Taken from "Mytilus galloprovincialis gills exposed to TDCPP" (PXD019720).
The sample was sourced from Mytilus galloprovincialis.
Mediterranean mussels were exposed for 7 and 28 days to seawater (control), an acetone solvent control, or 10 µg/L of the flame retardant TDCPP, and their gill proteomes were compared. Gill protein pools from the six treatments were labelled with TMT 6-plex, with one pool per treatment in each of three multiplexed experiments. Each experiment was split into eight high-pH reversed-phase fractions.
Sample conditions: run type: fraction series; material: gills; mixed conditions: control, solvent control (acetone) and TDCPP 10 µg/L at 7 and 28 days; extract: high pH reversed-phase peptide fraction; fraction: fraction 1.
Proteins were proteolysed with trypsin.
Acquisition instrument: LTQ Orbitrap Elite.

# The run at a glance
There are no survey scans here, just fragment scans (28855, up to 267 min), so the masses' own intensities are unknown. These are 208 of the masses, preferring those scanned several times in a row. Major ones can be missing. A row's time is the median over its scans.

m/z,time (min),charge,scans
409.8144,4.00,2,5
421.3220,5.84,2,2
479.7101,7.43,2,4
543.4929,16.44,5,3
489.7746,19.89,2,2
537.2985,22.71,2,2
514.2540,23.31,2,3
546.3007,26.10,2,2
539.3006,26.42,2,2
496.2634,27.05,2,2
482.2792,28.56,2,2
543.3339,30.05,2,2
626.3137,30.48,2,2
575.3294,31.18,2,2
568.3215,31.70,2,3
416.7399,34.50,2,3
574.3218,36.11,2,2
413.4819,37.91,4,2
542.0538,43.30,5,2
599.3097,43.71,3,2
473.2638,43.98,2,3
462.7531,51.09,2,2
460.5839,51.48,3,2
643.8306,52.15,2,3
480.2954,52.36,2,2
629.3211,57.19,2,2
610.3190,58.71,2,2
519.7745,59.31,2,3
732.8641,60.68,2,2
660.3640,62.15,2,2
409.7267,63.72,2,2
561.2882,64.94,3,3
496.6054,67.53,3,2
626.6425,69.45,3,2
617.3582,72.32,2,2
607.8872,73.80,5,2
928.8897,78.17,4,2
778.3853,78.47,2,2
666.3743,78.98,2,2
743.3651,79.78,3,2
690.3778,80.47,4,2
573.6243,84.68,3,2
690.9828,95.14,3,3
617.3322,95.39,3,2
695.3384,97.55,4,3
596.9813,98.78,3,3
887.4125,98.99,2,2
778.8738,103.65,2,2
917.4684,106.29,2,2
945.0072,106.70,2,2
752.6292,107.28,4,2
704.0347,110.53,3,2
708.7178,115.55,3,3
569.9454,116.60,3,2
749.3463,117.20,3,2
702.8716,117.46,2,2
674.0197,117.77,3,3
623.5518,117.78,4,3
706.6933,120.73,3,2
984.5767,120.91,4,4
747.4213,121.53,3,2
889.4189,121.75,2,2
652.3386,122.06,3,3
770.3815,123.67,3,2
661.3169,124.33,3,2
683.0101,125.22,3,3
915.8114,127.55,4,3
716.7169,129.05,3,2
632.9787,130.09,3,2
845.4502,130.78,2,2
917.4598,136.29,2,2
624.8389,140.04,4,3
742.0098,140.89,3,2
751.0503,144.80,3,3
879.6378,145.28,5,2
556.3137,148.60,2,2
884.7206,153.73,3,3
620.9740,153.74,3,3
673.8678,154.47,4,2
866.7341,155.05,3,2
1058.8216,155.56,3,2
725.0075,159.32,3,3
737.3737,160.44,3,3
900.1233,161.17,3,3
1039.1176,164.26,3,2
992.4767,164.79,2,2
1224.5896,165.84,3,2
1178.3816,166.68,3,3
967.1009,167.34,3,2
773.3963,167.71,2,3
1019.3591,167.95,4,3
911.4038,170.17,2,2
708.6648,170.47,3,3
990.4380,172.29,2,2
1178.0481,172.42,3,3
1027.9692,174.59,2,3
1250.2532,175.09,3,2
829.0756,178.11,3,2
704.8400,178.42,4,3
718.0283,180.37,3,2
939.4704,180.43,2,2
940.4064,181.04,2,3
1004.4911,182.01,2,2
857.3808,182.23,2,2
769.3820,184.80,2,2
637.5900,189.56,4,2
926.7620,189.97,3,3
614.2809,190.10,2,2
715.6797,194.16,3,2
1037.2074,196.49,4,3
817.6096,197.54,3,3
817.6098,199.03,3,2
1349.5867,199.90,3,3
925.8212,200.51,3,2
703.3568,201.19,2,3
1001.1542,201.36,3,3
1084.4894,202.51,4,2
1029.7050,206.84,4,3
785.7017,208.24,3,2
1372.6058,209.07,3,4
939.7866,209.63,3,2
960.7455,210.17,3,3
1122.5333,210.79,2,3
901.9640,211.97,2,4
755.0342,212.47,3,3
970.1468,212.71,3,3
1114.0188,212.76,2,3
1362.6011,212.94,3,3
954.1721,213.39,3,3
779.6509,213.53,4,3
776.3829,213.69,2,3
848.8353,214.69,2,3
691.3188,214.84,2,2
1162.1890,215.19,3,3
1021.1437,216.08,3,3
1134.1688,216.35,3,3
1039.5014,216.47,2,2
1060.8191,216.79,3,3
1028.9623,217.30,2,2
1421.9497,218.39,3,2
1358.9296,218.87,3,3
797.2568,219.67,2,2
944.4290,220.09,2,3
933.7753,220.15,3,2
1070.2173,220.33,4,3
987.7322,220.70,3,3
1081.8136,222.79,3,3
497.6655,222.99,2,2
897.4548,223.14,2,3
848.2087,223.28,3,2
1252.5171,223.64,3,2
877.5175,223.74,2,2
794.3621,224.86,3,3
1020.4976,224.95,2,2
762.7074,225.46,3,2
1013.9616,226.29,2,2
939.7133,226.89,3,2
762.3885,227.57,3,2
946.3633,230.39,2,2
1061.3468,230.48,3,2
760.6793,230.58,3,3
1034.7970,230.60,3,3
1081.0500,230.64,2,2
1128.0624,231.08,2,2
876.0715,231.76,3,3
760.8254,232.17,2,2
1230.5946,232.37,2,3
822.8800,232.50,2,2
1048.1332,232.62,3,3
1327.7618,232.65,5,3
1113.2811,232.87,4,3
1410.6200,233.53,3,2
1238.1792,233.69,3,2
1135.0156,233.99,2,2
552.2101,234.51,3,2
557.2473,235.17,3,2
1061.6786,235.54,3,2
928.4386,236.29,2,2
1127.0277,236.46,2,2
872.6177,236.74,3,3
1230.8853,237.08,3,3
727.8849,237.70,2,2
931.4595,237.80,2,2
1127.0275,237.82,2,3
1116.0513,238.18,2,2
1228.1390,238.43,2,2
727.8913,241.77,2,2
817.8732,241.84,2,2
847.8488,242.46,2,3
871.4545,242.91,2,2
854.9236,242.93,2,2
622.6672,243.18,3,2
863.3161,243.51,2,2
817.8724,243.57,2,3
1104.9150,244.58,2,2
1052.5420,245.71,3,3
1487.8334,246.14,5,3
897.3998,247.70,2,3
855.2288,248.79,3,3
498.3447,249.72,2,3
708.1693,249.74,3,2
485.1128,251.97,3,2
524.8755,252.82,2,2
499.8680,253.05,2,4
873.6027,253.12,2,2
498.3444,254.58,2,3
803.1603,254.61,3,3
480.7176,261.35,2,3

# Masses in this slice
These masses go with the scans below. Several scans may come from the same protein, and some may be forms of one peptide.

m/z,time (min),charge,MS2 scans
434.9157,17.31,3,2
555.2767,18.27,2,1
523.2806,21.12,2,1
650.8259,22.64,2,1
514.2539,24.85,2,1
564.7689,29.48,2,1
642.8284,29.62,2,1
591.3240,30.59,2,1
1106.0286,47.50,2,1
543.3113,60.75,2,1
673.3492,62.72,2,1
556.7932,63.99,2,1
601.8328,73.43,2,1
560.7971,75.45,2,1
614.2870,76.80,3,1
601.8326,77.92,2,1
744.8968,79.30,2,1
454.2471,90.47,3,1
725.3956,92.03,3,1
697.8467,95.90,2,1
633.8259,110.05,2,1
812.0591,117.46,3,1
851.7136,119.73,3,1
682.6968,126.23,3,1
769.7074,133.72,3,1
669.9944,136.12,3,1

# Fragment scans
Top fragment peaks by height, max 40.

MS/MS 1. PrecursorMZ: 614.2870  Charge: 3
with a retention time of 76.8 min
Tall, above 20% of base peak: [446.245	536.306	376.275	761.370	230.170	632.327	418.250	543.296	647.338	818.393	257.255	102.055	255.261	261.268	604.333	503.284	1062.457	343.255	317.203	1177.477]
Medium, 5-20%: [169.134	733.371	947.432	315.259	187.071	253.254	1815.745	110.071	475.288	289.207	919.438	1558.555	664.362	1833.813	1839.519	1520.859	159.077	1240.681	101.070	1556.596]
Peak annotations: 376.275: y1 +K[+229.1629]; 536.306: y2 +C[+57.0215]; 664.362: y3 +Q; 343.255: b1 +[+229.1629]-L; 503.284: b2 +C[+57.0215]; 632.327: b3 +E; 761.370: b4 +E; 818.393: b5 +G; 947.432: b6 +E; 1062.457: b7 +D; 1177.477: b8 +D; 647.338: y3-NH3; 315.259: a1; 475.288: a2; 604.333: a3; 733.371: a4; 919.438: a6; 159.077: int EG-CO; 187.071: int EG; 101.070: Q immonium; 102.055: E immonium; 230.170: cleaved tag
Possible peptides:
#1 [+229.1629]-LC[+57.0215]EEGEDDQC[+57.0215]K[+229.1629] | 99%

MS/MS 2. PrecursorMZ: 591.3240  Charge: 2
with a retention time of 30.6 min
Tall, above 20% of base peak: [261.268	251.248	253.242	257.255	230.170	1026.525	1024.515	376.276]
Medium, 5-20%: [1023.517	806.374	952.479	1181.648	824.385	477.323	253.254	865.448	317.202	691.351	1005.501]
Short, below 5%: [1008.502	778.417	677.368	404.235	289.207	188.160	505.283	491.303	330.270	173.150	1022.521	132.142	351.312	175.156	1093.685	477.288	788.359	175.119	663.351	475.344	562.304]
Peak annotations: 376.276: y1 +K[+229.1629]; 491.303: y2 +D; 677.368: y4 +GE; 778.417: y5 +T; 865.448: y6 +S; 317.202: b1 +[+229.1629]-S; 404.235: b2 +S; 505.283: b3 +T; 562.304: b4 +G; 691.351: b5 +E; 806.374: b6 +D; 788.359: b6-H2O; 289.207: a1; 477.288: a3; 663.351: a5; 1181.648: p; 230.170: cleaved tag
Possible peptides:
#1 [+229.1629]-SSTGEDK[+229.1629] | 90%

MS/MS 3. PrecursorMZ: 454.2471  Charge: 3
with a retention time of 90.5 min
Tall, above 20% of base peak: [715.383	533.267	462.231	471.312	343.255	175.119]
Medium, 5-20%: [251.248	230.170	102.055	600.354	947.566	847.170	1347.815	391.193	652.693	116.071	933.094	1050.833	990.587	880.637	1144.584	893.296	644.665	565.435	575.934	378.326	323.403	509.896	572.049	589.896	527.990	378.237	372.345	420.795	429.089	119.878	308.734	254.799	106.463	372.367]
Peak annotations: 175.119: y1 +R; 391.193: y3 +SE; 462.231: y4 +A; 533.267: y5 +A; 343.255: b1 +[+229.1629]-L; 471.312: b2 +Q; 600.354: b3 +E; 715.383: b4 +D; 102.055: E immonium; 230.170: cleaved tag
Possible peptides:
#1 [+229.1629]-LQEDLAASER | 99%

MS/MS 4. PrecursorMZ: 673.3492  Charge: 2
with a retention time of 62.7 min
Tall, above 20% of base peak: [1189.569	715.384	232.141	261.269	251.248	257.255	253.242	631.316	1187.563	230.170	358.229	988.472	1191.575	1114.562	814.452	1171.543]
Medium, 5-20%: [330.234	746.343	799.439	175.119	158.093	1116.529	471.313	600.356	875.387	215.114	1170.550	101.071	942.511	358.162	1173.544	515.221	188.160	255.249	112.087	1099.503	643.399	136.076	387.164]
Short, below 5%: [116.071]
Peak annotations: 175.119: y1 +R; 232.141: y2 +G; 631.316: y6; 746.343: y7 +D; 875.387: y8 +E; 988.472: y9 +L; 358.229: b1 +[+229.1629]-Q; 471.313: b2 +L; 600.356: b3 +E; 715.384: b4 +D; 814.452: b5 +V; 942.511: b6 +Q; 1114.562: b8 +GD; 158.093: y1-NH3; 215.114: y2-NH3; 387.164: y4-NH3; 515.221: y5-NH3; 330.234: a1; 358.162: int LED; 101.071: Q immonium; 112.087: R-NH3 immonium; 230.170: cleaved tag
Possible peptides:
#1 [+229.1629]-QLEDVQGDGR | 99%

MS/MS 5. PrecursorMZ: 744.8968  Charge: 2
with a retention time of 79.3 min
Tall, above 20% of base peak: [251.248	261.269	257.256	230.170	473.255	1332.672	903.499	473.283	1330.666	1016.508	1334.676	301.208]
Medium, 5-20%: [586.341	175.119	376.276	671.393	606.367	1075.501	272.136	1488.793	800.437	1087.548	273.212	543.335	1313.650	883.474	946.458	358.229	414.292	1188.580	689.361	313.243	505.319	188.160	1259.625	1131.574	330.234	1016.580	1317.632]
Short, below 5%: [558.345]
Peak annotations: 175.119: y1 +R; 473.283: y4 +AIN; 689.361: y6 +TD; 946.458: y8 +QE; 1075.501: y9 +E; 1188.580: y10 +I; 301.208: b1 +[+229.1629]-A; 414.292: b2 +I; 543.335: b3 +E; 671.393: b4 +Q; 800.437: b5 +E; 1016.508: b7 +TD; 1087.548: b8 +A; 272.136: y2-NH3; 883.474: b6-H2O; 273.212: a1; 1488.793: p; 230.170: cleaved tag
Possible peptides:
#1 [+229.1629]-AIEQETDAINR | 99%
Probably co-isolated: [+229.1629]-QDLPAETEK[+229.1629] [z=2] - 376.276: y1; 473.255: b2; 505.319: y2; 586.341: b3; 606.367: y3; 903.499: y6; 1016.580: y7

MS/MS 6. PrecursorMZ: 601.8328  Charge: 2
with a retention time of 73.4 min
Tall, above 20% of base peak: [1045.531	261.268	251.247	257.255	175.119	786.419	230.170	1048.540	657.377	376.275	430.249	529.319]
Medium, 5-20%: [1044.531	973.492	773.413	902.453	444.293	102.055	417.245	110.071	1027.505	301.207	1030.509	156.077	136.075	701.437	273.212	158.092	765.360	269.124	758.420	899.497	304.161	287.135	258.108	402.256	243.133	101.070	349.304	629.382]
Peak annotations: 175.119: y1 +R; 304.161: y2 +E; 417.245: y3 +L; 773.413: y6 +VQE; 902.453: y7 +E; 301.207: b1 +[+229.1629]-A; 430.249: b2 +E; 529.319: b3 +V; 657.377: b4 +Q; 786.419: b5 +E; 899.497: b6 +L; 158.092: y1-NH3; 287.135: y2-NH3; 273.212: a1; 402.256: a2; 629.382: a4; 758.420: a5; 101.070: Q immonium; 102.055: E immonium; 230.170: cleaved tag
Possible peptides:
#1 [+229.1629]-AEVQELER | 99%

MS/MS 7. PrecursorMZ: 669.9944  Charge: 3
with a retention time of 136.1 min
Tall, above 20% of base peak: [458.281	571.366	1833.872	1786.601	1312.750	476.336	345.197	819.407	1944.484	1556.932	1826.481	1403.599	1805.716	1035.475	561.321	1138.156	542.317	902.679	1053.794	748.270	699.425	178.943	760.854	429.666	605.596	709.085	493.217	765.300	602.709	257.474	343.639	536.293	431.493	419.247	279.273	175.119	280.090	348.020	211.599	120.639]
Peak annotations: 175.119: y1 +R; 419.247: y3 +ML; 561.321: y5 +AA; 819.407: y7 +EE; 1035.475: y9 +SE; 345.197: b1 +[+229.1629]-D; 458.281: b2 +L; 571.366: b3 +I; 699.425: b4 +Q; 1833.872: b14
Possible peptides:
#1 [+229.1629]-DLIQNC[+57.0215]SEEEAAMLR | 99%

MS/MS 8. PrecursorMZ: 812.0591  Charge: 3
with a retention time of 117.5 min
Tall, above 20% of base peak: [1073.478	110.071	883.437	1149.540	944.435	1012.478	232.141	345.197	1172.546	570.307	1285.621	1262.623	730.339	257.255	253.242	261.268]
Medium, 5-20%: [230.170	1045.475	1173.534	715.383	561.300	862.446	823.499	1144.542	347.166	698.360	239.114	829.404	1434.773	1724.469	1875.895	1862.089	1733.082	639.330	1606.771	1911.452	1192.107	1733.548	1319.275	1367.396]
Peak annotations: 232.141: y2 +GR; 347.166: y3 +D; 561.300: y5 +TI; 698.360: y6 +H; 883.437: y8 +GQ; 1012.478: y9 +E; 1149.540: y10 +H; 1262.623: y11 +L; 345.197: b1 +[+229.1629]-D; 570.307: b3 +PQ; 730.339: b4 +C[+57.0215]; 829.404: b5 +V; 944.435: b6 +D; 1073.478: b7 +E; 1172.546: b8 +V; 1285.621: b9 +L; 1045.475: a7; 1144.542: a8; 239.114: int HT; 110.071: H immonium; 230.170: cleaved tag
Possible peptides:
#1 [+229.1629]-DPQC[+57.0215]VDEVLHEGQHTIDGR | 99%

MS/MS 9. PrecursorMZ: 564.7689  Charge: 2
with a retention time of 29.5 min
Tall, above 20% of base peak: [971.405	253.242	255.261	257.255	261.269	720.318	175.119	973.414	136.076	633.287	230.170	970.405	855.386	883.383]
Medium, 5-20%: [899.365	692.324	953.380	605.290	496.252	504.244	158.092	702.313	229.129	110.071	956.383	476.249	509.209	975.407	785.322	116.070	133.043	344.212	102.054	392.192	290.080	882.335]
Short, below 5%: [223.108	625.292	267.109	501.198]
Peak annotations: 175.119: y1 +R; 496.252: y4 +SYA; 625.292: y5 +E; 785.322: y6 +C[+57.0215]; 344.212: b1 +[+229.1629]-N; 504.244: b2 +C[+57.0215]; 633.287: b3 +E; 720.318: b4 +S; 883.383: b5 +Y; 158.092: y1-NH3; 229.129: y2-NH3; 392.192: y3-NH3; 702.313: b4-H2O; 476.249: a2; 605.290: a3; 692.324: a4; 855.386: a5; 102.054: E immonium; 133.043: C(cam) immonium; 136.076: Y immonium; 230.170: cleaved tag
Possible peptides:
#1 [+229.1629]-NC[+57.0215]ESYAR | 99%

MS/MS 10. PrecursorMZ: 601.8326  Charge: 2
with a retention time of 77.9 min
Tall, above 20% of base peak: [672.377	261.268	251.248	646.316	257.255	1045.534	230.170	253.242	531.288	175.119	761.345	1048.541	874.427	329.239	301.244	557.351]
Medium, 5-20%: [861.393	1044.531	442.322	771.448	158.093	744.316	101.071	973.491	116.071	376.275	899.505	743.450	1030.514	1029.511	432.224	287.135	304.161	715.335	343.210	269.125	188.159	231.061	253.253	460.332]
Peak annotations: 175.119: y1 +R; 304.161: y2 +E; 432.224: y3 +Q; 531.288: y4 +V; 646.316: y5 +D; 761.345: y6 +N[+0.9840]; 874.427: y7 +L; 329.239: b1 +[+229.1629]-V; 442.322: b2 +L; 557.351: b3 +N[+0.9840]; 672.377: b4 +D; 771.448: b5 +V; 899.505: b6 +Q; 158.093: y1-NH3; 287.135: y2-NH3; 744.316: y6-NH3; 301.244: a1; 743.450: a5; 231.061: int N[+0.9840]D; 101.071: Q immonium; 230.170: cleaved tag
Possible peptides:
#1 [+229.1629]-VLN[+0.9840]DVQER | 99%

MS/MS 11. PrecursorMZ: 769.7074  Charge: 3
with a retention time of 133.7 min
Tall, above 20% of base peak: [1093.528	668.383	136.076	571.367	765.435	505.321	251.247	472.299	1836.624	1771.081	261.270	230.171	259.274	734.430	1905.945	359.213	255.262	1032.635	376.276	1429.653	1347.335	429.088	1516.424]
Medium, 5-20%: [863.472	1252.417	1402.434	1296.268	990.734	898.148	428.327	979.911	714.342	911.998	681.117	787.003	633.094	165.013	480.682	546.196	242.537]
Peak annotations: 376.276: y1 +K[+229.1629]; 505.321: y2 +E; 668.383: y3 +Y; 765.435: y4 +P; 359.213: b1 +[+229.1629]-E; 472.299: b2 +I; 571.367: b3 +V; 734.430: b4 +Y; 863.472: b5 +E; 1093.528: b7 +DD; 136.076: Y immonium; 230.171: cleaved tag
Possible peptides:
#1 [+229.1629]-EIVYEDDYGDNPYEK[+229.1629] | 99%

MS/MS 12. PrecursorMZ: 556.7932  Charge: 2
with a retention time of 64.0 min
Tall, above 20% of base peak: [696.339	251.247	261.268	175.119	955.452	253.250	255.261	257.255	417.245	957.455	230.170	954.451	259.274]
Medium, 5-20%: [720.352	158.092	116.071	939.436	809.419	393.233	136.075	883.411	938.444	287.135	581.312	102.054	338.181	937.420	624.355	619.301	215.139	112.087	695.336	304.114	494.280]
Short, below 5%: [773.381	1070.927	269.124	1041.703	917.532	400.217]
Peak annotations: 175.119: y1 +R; 417.245: y3 +LE; 619.301: y5 +SD; 720.352: y6 +T; 393.233: b1 +[+229.1629]-Y; 494.280: b2 +T; 581.312: b3 +S; 696.339: b4 +D; 809.419: b5 +L; 158.092: y1-NH3; 287.135: y2-NH3; 400.217: y3-NH3; 304.114: int TSD; 102.054: E immonium; 112.087: R-NH3 immonium; 136.075: Y immonium; 230.170: cleaved tag
Possible peptides:
#1 [+229.1629]-YTSDLER | 99%

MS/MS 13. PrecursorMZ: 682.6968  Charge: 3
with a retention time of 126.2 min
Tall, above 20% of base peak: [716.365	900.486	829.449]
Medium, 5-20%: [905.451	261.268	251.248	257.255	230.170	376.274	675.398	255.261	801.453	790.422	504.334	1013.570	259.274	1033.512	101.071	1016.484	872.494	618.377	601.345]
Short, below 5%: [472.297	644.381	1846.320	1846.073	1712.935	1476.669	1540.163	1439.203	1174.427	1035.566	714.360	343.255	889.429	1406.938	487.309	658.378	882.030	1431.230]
Peak annotations: 376.274: y1 +K[+229.1629]; 504.334: y2 +Q; 618.377: y3 +N; 675.398: y4 +G; 790.422: y5 +D; 905.451: y6 +D; 1033.512: y7 +Q; 343.255: b1 +[+229.1629]-L; 472.297: b2 +E; 601.345: b3 +E; 716.365: b4 +D; 829.449: b5 +L; 900.486: b6 +A; 1013.570: b7 +I; 487.309: y2-NH3; 1016.484: y7-NH3; 801.453: a5; 872.494: a6; 101.071: Q immonium; 230.170: cleaved tag
Possible peptides:
#1 [+229.1629]-LEEDLAIQDDGNQK[+229.1629] | 99%

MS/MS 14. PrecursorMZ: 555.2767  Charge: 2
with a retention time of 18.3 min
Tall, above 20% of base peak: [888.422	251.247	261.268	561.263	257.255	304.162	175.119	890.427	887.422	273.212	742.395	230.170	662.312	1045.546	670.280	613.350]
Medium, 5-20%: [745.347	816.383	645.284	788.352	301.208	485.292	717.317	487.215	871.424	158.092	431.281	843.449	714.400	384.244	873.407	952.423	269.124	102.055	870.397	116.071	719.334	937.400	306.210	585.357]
Peak annotations: 175.119: y1 +R; 304.162: y2 +E; 561.263: y4 +QE; 662.312: y5 +T; 301.208: b1 +[+229.1629]-A; 158.092: y1-NH3; 645.284: y5-NH3; 745.347: y6-CH4SO; 384.244: b2-CH4SO; 485.292: b3-CH4SO; 613.350: b4-CH4SO; 742.395: b5-CH4SO; 273.212: a1; 102.055: E immonium; 230.170: cleaved tag
Possible peptides:
#1 [+229.1629]-AM[+15.9949]TQEER | 99%

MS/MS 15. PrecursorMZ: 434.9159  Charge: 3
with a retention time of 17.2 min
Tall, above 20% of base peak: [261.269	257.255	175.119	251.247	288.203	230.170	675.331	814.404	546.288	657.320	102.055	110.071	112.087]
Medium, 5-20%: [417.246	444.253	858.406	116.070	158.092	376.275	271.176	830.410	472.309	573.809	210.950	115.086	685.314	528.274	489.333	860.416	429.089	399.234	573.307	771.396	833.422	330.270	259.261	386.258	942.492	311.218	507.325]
Peak annotations: 175.119: y1 +R; 288.203: y2 +L; 417.246: y3 +E; 546.288: y4 +E; 675.331: y5 +E; 472.309: b2 +NK[+229.1629]; 158.092: y1-NH3; 271.176: y2-NH3; 399.234: y3-H2O; 528.274: y4-H2O; 657.320: y5-H2O; 814.404: y6-NH3; 102.055: E immonium; 112.087: R-NH3 immonium; 230.170: cleaved tag
Possible peptides:
#1 NK[+229.1629]REEELR | 99%

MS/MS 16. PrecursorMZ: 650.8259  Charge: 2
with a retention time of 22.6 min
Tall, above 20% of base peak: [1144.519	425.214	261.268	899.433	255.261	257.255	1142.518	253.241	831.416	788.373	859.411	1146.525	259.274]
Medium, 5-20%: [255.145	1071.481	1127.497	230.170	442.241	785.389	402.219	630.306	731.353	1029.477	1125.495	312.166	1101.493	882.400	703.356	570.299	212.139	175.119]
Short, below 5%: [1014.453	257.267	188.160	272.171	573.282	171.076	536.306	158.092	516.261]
Peak annotations: 175.119: y1 +R; 272.171: y2 +P; 442.241: y4 +P[+15.9949]G; 570.299: y6 +GA; 785.389: y9 +GGT; 899.433: y10 +N; 1014.453: y11 +D; 402.219: b2 +[+229.1629]-GD; 516.261: b3 +N; 573.282: b4 +G; 630.306: b5 +G; 731.353: b6 +T; 788.373: b7 +G; 859.411: b8 +A; 1029.477: b10 +P[+15.9949]G; 158.092: y1-NH3; 255.145: y2-NH3; 312.166: y3-NH3; 425.214: y4-NH3; 882.400: y10-NH3; 703.356: a6; 831.416: a8; 230.170: cleaved tag
Possible peptides:
#1 [+229.1629]-GDNGGTGAP[+15.9949]GPR | 75%

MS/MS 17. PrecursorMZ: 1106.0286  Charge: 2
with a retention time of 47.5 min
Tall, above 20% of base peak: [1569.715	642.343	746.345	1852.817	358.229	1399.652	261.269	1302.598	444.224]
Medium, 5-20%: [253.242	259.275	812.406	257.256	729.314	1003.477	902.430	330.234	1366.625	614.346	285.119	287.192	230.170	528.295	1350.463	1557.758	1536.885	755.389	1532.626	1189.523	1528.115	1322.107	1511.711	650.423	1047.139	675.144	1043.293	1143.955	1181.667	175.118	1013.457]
Peak annotations: 175.118: y1 +R; 746.345: y7; 902.430: y9 +GV; 1003.477: y10 +T; 1189.523: y12 +GE; 1302.598: y13 +P[+15.9949]; 1399.652: y14 +P; 1569.715: y16 +P[+15.9949]G; 287.192: b1 +[+229.1629]-G; 358.229: b2 +A; 528.295: b4 +P[+15.9949]G; 642.343: b5 +N; 755.389: b6 +P[+15.9949]; 812.406: b7 +G; 1366.625: b13; 444.224: y4-H2O; 729.314: y7-NH3; 330.234: a2; 614.346: a5; 285.119: int P[+15.9949]GN; 230.170: cleaved tag
Possible peptides:
#1 [+229.1629]-GAP[+15.9949]GNP[+15.9949]GPP[+15.9949]GETGVP[+15.9949]GNTGER | 70%

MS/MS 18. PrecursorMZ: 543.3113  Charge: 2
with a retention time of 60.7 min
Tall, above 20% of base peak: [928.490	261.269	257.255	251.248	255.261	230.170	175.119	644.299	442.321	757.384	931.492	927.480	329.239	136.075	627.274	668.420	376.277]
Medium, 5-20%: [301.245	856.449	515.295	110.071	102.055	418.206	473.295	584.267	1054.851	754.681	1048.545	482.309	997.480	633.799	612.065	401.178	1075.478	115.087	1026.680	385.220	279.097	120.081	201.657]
Peak annotations: 175.119: y1 +R; 418.206: y3 +NE; 644.299: y5 +PE; 757.384: y6 +L; 329.239: b1 +[+229.1629]-V; 442.321: b2 +L; 668.420: b4 +PE; 401.178: y3-NH3; 627.274: y5-NH3; 301.245: a1; 102.055: E immonium; 230.170: cleaved tag
Possible peptides:
#1 [+229.1629]-VLPENER | 95%

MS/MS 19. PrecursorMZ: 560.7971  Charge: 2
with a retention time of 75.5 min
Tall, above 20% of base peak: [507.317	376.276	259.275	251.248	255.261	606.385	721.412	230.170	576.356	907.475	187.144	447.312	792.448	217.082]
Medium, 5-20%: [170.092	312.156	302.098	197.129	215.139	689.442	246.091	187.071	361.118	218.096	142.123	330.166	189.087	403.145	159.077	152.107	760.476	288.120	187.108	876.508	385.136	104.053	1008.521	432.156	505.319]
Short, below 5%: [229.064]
Peak annotations: 376.276: y1 +K[+229.1629]; 447.312: y2 +A; 576.356: y3 +E; 689.442: y4 +L; 760.476: y5 +A; 246.091: b2 +NM; 361.118: b3 +D; 432.156: b4 +A; 229.064: b2-NH3; 218.096: a2; 104.053: M immonium; 230.170: cleaved tag
Possible peptides:
#1 NMDALEAK[+229.1629] | 99%

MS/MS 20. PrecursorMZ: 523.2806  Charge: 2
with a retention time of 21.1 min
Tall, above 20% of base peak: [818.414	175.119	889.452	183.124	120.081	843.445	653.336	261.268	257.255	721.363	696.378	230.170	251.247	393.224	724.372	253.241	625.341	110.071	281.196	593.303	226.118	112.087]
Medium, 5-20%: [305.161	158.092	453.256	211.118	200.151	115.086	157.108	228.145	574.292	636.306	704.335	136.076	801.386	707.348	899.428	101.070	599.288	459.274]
Peak annotations: 175.119: y1 +R; 393.224: y3 +AF; 593.303: y5 +AE; 721.363: y6 +Q; 818.414: y7 +P; 889.452: y8 +A; 228.145: b2 +RA; 453.256: b4 +PQ; 653.336: b6 +AE; 724.372: b7 +A; 157.108: y1-H2O; 158.092: y1-NH3; 305.161: y2-NH3; 704.335: y6-NH3; 801.386: y7-NH3; 211.118: b2-NH3; 636.306: b6-NH3; 707.348: b7-NH3; 200.151: a2; 625.341: a6; 696.378: a7; 226.118: int PQ; 101.070: Q immonium; 112.087: R-NH3 immonium; 120.081: F immonium
Possible peptides:
#1 RAPQAEAFR | 99%

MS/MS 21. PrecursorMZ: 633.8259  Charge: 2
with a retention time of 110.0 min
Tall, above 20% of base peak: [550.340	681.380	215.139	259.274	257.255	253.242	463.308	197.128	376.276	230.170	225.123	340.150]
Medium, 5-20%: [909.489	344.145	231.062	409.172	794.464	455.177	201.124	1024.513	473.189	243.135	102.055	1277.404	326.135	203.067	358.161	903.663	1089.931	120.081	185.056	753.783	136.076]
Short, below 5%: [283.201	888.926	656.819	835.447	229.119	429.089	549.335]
Peak annotations: 376.276: y1 +K[+229.1629]; 463.308: y2 +S; 550.340: y3 +S; 681.380: y4 +M; 794.464: y5 +L; 909.489: y6 +D; 1024.513: y7 +D; 243.135: b2 +EL; 358.161: b3 +D; 473.189: b4 +D; 225.123: b2-H2O; 340.150: b3-H2O; 455.177: b4-H2O; 102.055: a1; 215.139: a2; 201.124: int LD-CO; 203.067: int DD-CO; 229.119: int LD; 231.062: int DD; 344.145: int LDD; 230.170: cleaved tag
Possible peptides:
#1 ELDDLMSSK[+229.1629] | 99%

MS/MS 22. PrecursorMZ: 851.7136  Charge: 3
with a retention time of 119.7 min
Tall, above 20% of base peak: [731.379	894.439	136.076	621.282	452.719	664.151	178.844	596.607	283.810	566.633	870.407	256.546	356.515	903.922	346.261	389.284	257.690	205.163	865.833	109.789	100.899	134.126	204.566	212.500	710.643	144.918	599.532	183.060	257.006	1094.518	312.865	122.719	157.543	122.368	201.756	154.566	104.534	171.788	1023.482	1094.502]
Peak annotations: 870.407: y9; 731.379: b5; 894.439: b6 +Y; 1023.482: b7 +E; 1094.518: b8 +A; 136.076: Y immonium
Possible peptides:
#1 [+229.1629]-SGVEEYEAMEVDDSDGGPGPQR | 60%

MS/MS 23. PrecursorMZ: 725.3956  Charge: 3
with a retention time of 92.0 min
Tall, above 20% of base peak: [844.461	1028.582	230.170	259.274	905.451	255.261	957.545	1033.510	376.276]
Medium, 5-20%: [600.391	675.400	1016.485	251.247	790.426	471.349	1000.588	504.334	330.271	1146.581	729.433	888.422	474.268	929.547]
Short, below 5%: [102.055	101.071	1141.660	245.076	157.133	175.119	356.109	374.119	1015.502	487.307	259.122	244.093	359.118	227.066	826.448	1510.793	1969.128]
Compared with scan 13, this peptide measures about 128.10 Da heavier. The peaks in common include scan 13's y1, y2, y4, y5, y6 and y7. Moved by the same mass: that scan's b1 to 471.349 (b2 here), b2 to 600.391 (b3 here), b3 to 729.433 (b4 here), b4 to 844.461 (b5 here), b5 to 957.545 (b6 here).
Peak annotations: 376.276: y1 +K[+229.1629]; 504.334: y2 +Q; 675.400: y4 +GN; 790.426: y5 +D; 905.451: y6 +D; 1033.510: y7 +Q; 471.349: b2 +K[+229.1629]L; 600.391: b3 +E; 729.433: b4 +E; 844.461: b5 +D; 957.545: b6 +L; 1028.582: b7 +A; 1141.660: b8 +I; 487.307: y2-NH3; 888.422: y6-NH3; 1015.502: y7-H2O; 1016.485: y7-NH3; 826.448: b5-H2O; 330.271: a1; 929.547: a6; 1000.588: a7; 227.066: int ED-H2O; 244.093: int QD; 245.076: int ED; 356.109: int EED-H2O; 359.118: int QDD; 374.119: int EED; 101.071: Q immonium; 102.055: E immonium; 230.170: cleaved tag
Possible peptides:
#1 K[+229.1629]LEEDLAIQDDGNQK[+229.1629] | 99%

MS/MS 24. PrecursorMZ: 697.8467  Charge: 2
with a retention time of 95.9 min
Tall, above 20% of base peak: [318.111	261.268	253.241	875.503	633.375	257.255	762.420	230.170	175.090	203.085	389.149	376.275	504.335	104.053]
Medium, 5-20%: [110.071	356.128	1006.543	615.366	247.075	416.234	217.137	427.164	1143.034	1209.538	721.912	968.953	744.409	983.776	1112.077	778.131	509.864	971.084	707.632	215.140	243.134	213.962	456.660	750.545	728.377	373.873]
Peak annotations: 376.275: y1 +K[+229.1629]; 504.335: y2 +Q; 633.375: y3 +E; 762.420: y4 +E; 875.503: y5 +L; 1006.543: y6 +M; 203.085: b2 +AM; 318.111: b3 +D; 389.149: b4 +A; 615.366: y3-H2O; 744.409: y4-H2O; 175.090: a2; 215.140: int LE-CO; 243.134: int LE; 247.075: int MD; 104.053: M immonium; 230.170: cleaved tag
Possible peptides:
#1 AMDAMLEEQK[+229.1629] | 99%

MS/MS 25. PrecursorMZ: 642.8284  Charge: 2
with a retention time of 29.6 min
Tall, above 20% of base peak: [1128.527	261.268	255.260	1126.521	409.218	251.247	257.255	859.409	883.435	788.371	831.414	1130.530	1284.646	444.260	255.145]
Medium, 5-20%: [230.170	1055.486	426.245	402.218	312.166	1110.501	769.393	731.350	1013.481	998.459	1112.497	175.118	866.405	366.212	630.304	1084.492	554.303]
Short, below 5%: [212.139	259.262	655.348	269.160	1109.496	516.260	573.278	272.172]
Peak annotations: 175.118: y1 +R; 272.172: y2 +P; 426.245: y4 +PG; 554.303: y6 +GA; 655.348: y7 +T; 769.393: y9 +GG; 883.435: y10 +N; 998.459: y11 +D; 402.218: b2 +[+229.1629]-GD; 516.260: b3 +N; 573.278: b4 +G; 630.304: b5 +G; 731.350: b6 +T; 788.371: b7 +G; 859.409: b8 +A; 1013.481: b10 +PG; 255.145: y2-NH3; 312.166: y3-NH3; 409.218: y4-NH3; 866.405: y10-NH3; 831.414: a8; 1284.646: p; 230.170: cleaved tag
Possible peptides:
#1 [+229.1629]-GDNGGTGAPGPR | 99%

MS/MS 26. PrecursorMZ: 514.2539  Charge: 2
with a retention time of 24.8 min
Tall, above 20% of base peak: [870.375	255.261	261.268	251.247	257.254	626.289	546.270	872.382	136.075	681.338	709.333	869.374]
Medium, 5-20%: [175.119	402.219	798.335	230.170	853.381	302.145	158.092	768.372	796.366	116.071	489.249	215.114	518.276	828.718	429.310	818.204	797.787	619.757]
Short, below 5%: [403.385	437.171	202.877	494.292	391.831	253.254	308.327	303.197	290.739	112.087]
Peak annotations: 175.119: y1 +R; 626.289: y6; 402.219: b2 +[+229.1629]-GD; 489.249: b3 +S; 546.270: b4 +G; 709.333: b5 +Y; 796.366: b6 +S; 853.381: b7 +G; 158.092: y1-NH3; 215.114: y2-NH3; 302.145: y3-NH3; 518.276: a4; 681.338: a5; 768.372: a6; 112.087: R-NH3 immonium; 136.075: Y immonium; 230.170: cleaved tag
Possible peptides:
#1 [+229.1629]-GDSGYSGR | 85%

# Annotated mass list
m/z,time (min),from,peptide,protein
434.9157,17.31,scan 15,NK[+229.1629]REEELR,Myosin heavy chain (A0A8B6EPW8)
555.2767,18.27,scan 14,[+229.1629]-AM[+15.9949]TQEER,RNA helicase (A0A8B6HFM6)
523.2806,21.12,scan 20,RAPQAEAFR,"Collagen, type V/XI/XXIV/XXVII, alpha (A0A8B6G747)"
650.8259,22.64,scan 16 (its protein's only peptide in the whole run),[+229.1629]-GDNGGTGAP[+15.9949]GPR (uncertain),"Uncharacterized protein (A0A8B6EZW5), if the peptide is right (rests on one peptide)"
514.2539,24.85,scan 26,[+229.1629]-GDSGYSGR,"Collagen, type V/XI/XXIV/XXVII, alpha (A0A8B6G747)"
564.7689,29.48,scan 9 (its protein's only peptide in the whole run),[+229.1629]-NC[+57.0215]ESYAR,lysozyme (A0A8B6D5E9) (rests on one peptide)
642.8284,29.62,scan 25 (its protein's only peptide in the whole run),[+229.1629]-GDNGGTGAPGPR,Uncharacterized protein (A0A8B6EZW5) (rests on one peptide)
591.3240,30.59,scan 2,[+229.1629]-SSTGEDK[+229.1629],Mitochondrial import receptor subunit TOM70 (A0A8B6EBS0)
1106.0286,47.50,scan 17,[+229.1629]-GAP[+15.9949]GNP[+15.9949]GPP[+15.9949]GETGVP[+15.9949]GNTGER (uncertain),"Collagen, type V/XI/XXIV/XXVII, alpha (A0A8B6G747), if the peptide is right"
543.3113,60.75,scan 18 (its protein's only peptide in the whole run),[+229.1629]-VLPENER,Enkurin domain-containing protein (A0A8B6CEM6) (rests on one peptide)
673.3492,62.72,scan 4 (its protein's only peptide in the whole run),[+229.1629]-QLEDVQGDGR,Platelet-activating factor acetylhydrolase IB subunit beta/gamma (A0A8B6F6J2) (rests on one peptide)
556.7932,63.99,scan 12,[+229.1629]-YTSDLER,Coiled-coil domain-containing protein 170 (A0A8B6BSQ3)
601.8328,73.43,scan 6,[+229.1629]-AEVQELER,Myosin heavy chain (A0A8B6EPW8)
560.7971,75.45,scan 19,NMDALEAK[+229.1629],Receptor-interacting serine/threonine-protein kinase 5 (A0A8B6D3Z5)
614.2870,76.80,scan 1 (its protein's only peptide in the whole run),[+229.1629]-LC[+57.0215]EEGEDDQC[+57.0215]K[+229.1629],Uncharacterized protein (A0A8B6BYY3) (rests on one peptide)
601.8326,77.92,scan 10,[+229.1629]-VLN[+0.9840]DVQER,RNA helicase (A0A8B6HFM6)
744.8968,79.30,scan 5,[+229.1629]-AIEQETDAINR,Nesprin-1 (A0A8B6GHV0)
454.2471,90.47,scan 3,[+229.1629]-LQEDLAASER,Myosin heavy chain (A0A8B6EPW8)
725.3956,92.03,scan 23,K[+229.1629]LEEDLAIQDDGNQK[+229.1629],Myosin heavy chain (A0A8B6EPW8)
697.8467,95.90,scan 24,AMDAMLEEQK[+229.1629],Myosin heavy chain (A0A8B6EPW8)
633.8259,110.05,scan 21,ELDDLMSSK[+229.1629],Myosin heavy chain (A0A8B6EPW8)
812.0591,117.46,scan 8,[+229.1629]-DPQC[+57.0215]VDEVLHEGQHTIDGR,RNA-binding protein Musashi (A0A8B6D2Y9)
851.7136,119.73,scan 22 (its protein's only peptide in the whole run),[+229.1629]-SGVEEYEAMEVDDSDGGPGPQR (uncertain),"RNA-binding protein 8A (A0A8B6DT66), if the peptide is right (rests on one peptide)"
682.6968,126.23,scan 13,[+229.1629]-LEEDLAIQDDGNQK[+229.1629],Myosin heavy chain (A0A8B6EPW8)
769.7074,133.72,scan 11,[+229.1629]-EIVYEDDYGDNPYEK[+229.1629],Receptor-interacting serine/threonine-protein kinase 5 (A0A8B6D3Z5)
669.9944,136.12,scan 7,[+229.1629]-DLIQNC[+57.0215]SEEEAAMLR,Nesprin-1 (A0A8B6GHV0)

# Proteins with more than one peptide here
- Scans 3, 6, 13, 15, 21, 23 and 24: 7 peptides of Myosin heavy chain (MGAL_10B062845, A0A8B6EPW8). These scans cover residues 398-405, 507-521, 695-702, 1037-1045, 1061-1070 and 1217-1226 of its 1489 residues.
- Scans 5 and 7: 2 peptides of Nesprin-1 (MGAL_10B092269, A0A8B6GHV0). These scans cover residues 1845-1859 and 2326-2336 of its 2602 residues.
- Scans 10 and 14: 2 peptides of RNA helicase (MGAL_10B028600, A0A8B6HFM6). These scans cover residues 348-354 and 427-434 of its 455 residues.
- Scans 11 and 19: 2 peptides of Receptor-interacting serine/threonine-protein kinase 5 (MGAL_10B022199, A0A8B6D3Z5). These scans cover residues 202-216 and 415-422 of its 965 residues.
- Scans 20 and 26: 2 peptides of Collagen, type V/XI/XXIV/XXVII, alpha (MGAL_10B040765, A0A8B6G747). These scans cover residues 220-227 and 254-262 of its 1179 residues. Scan 17 may belong here too.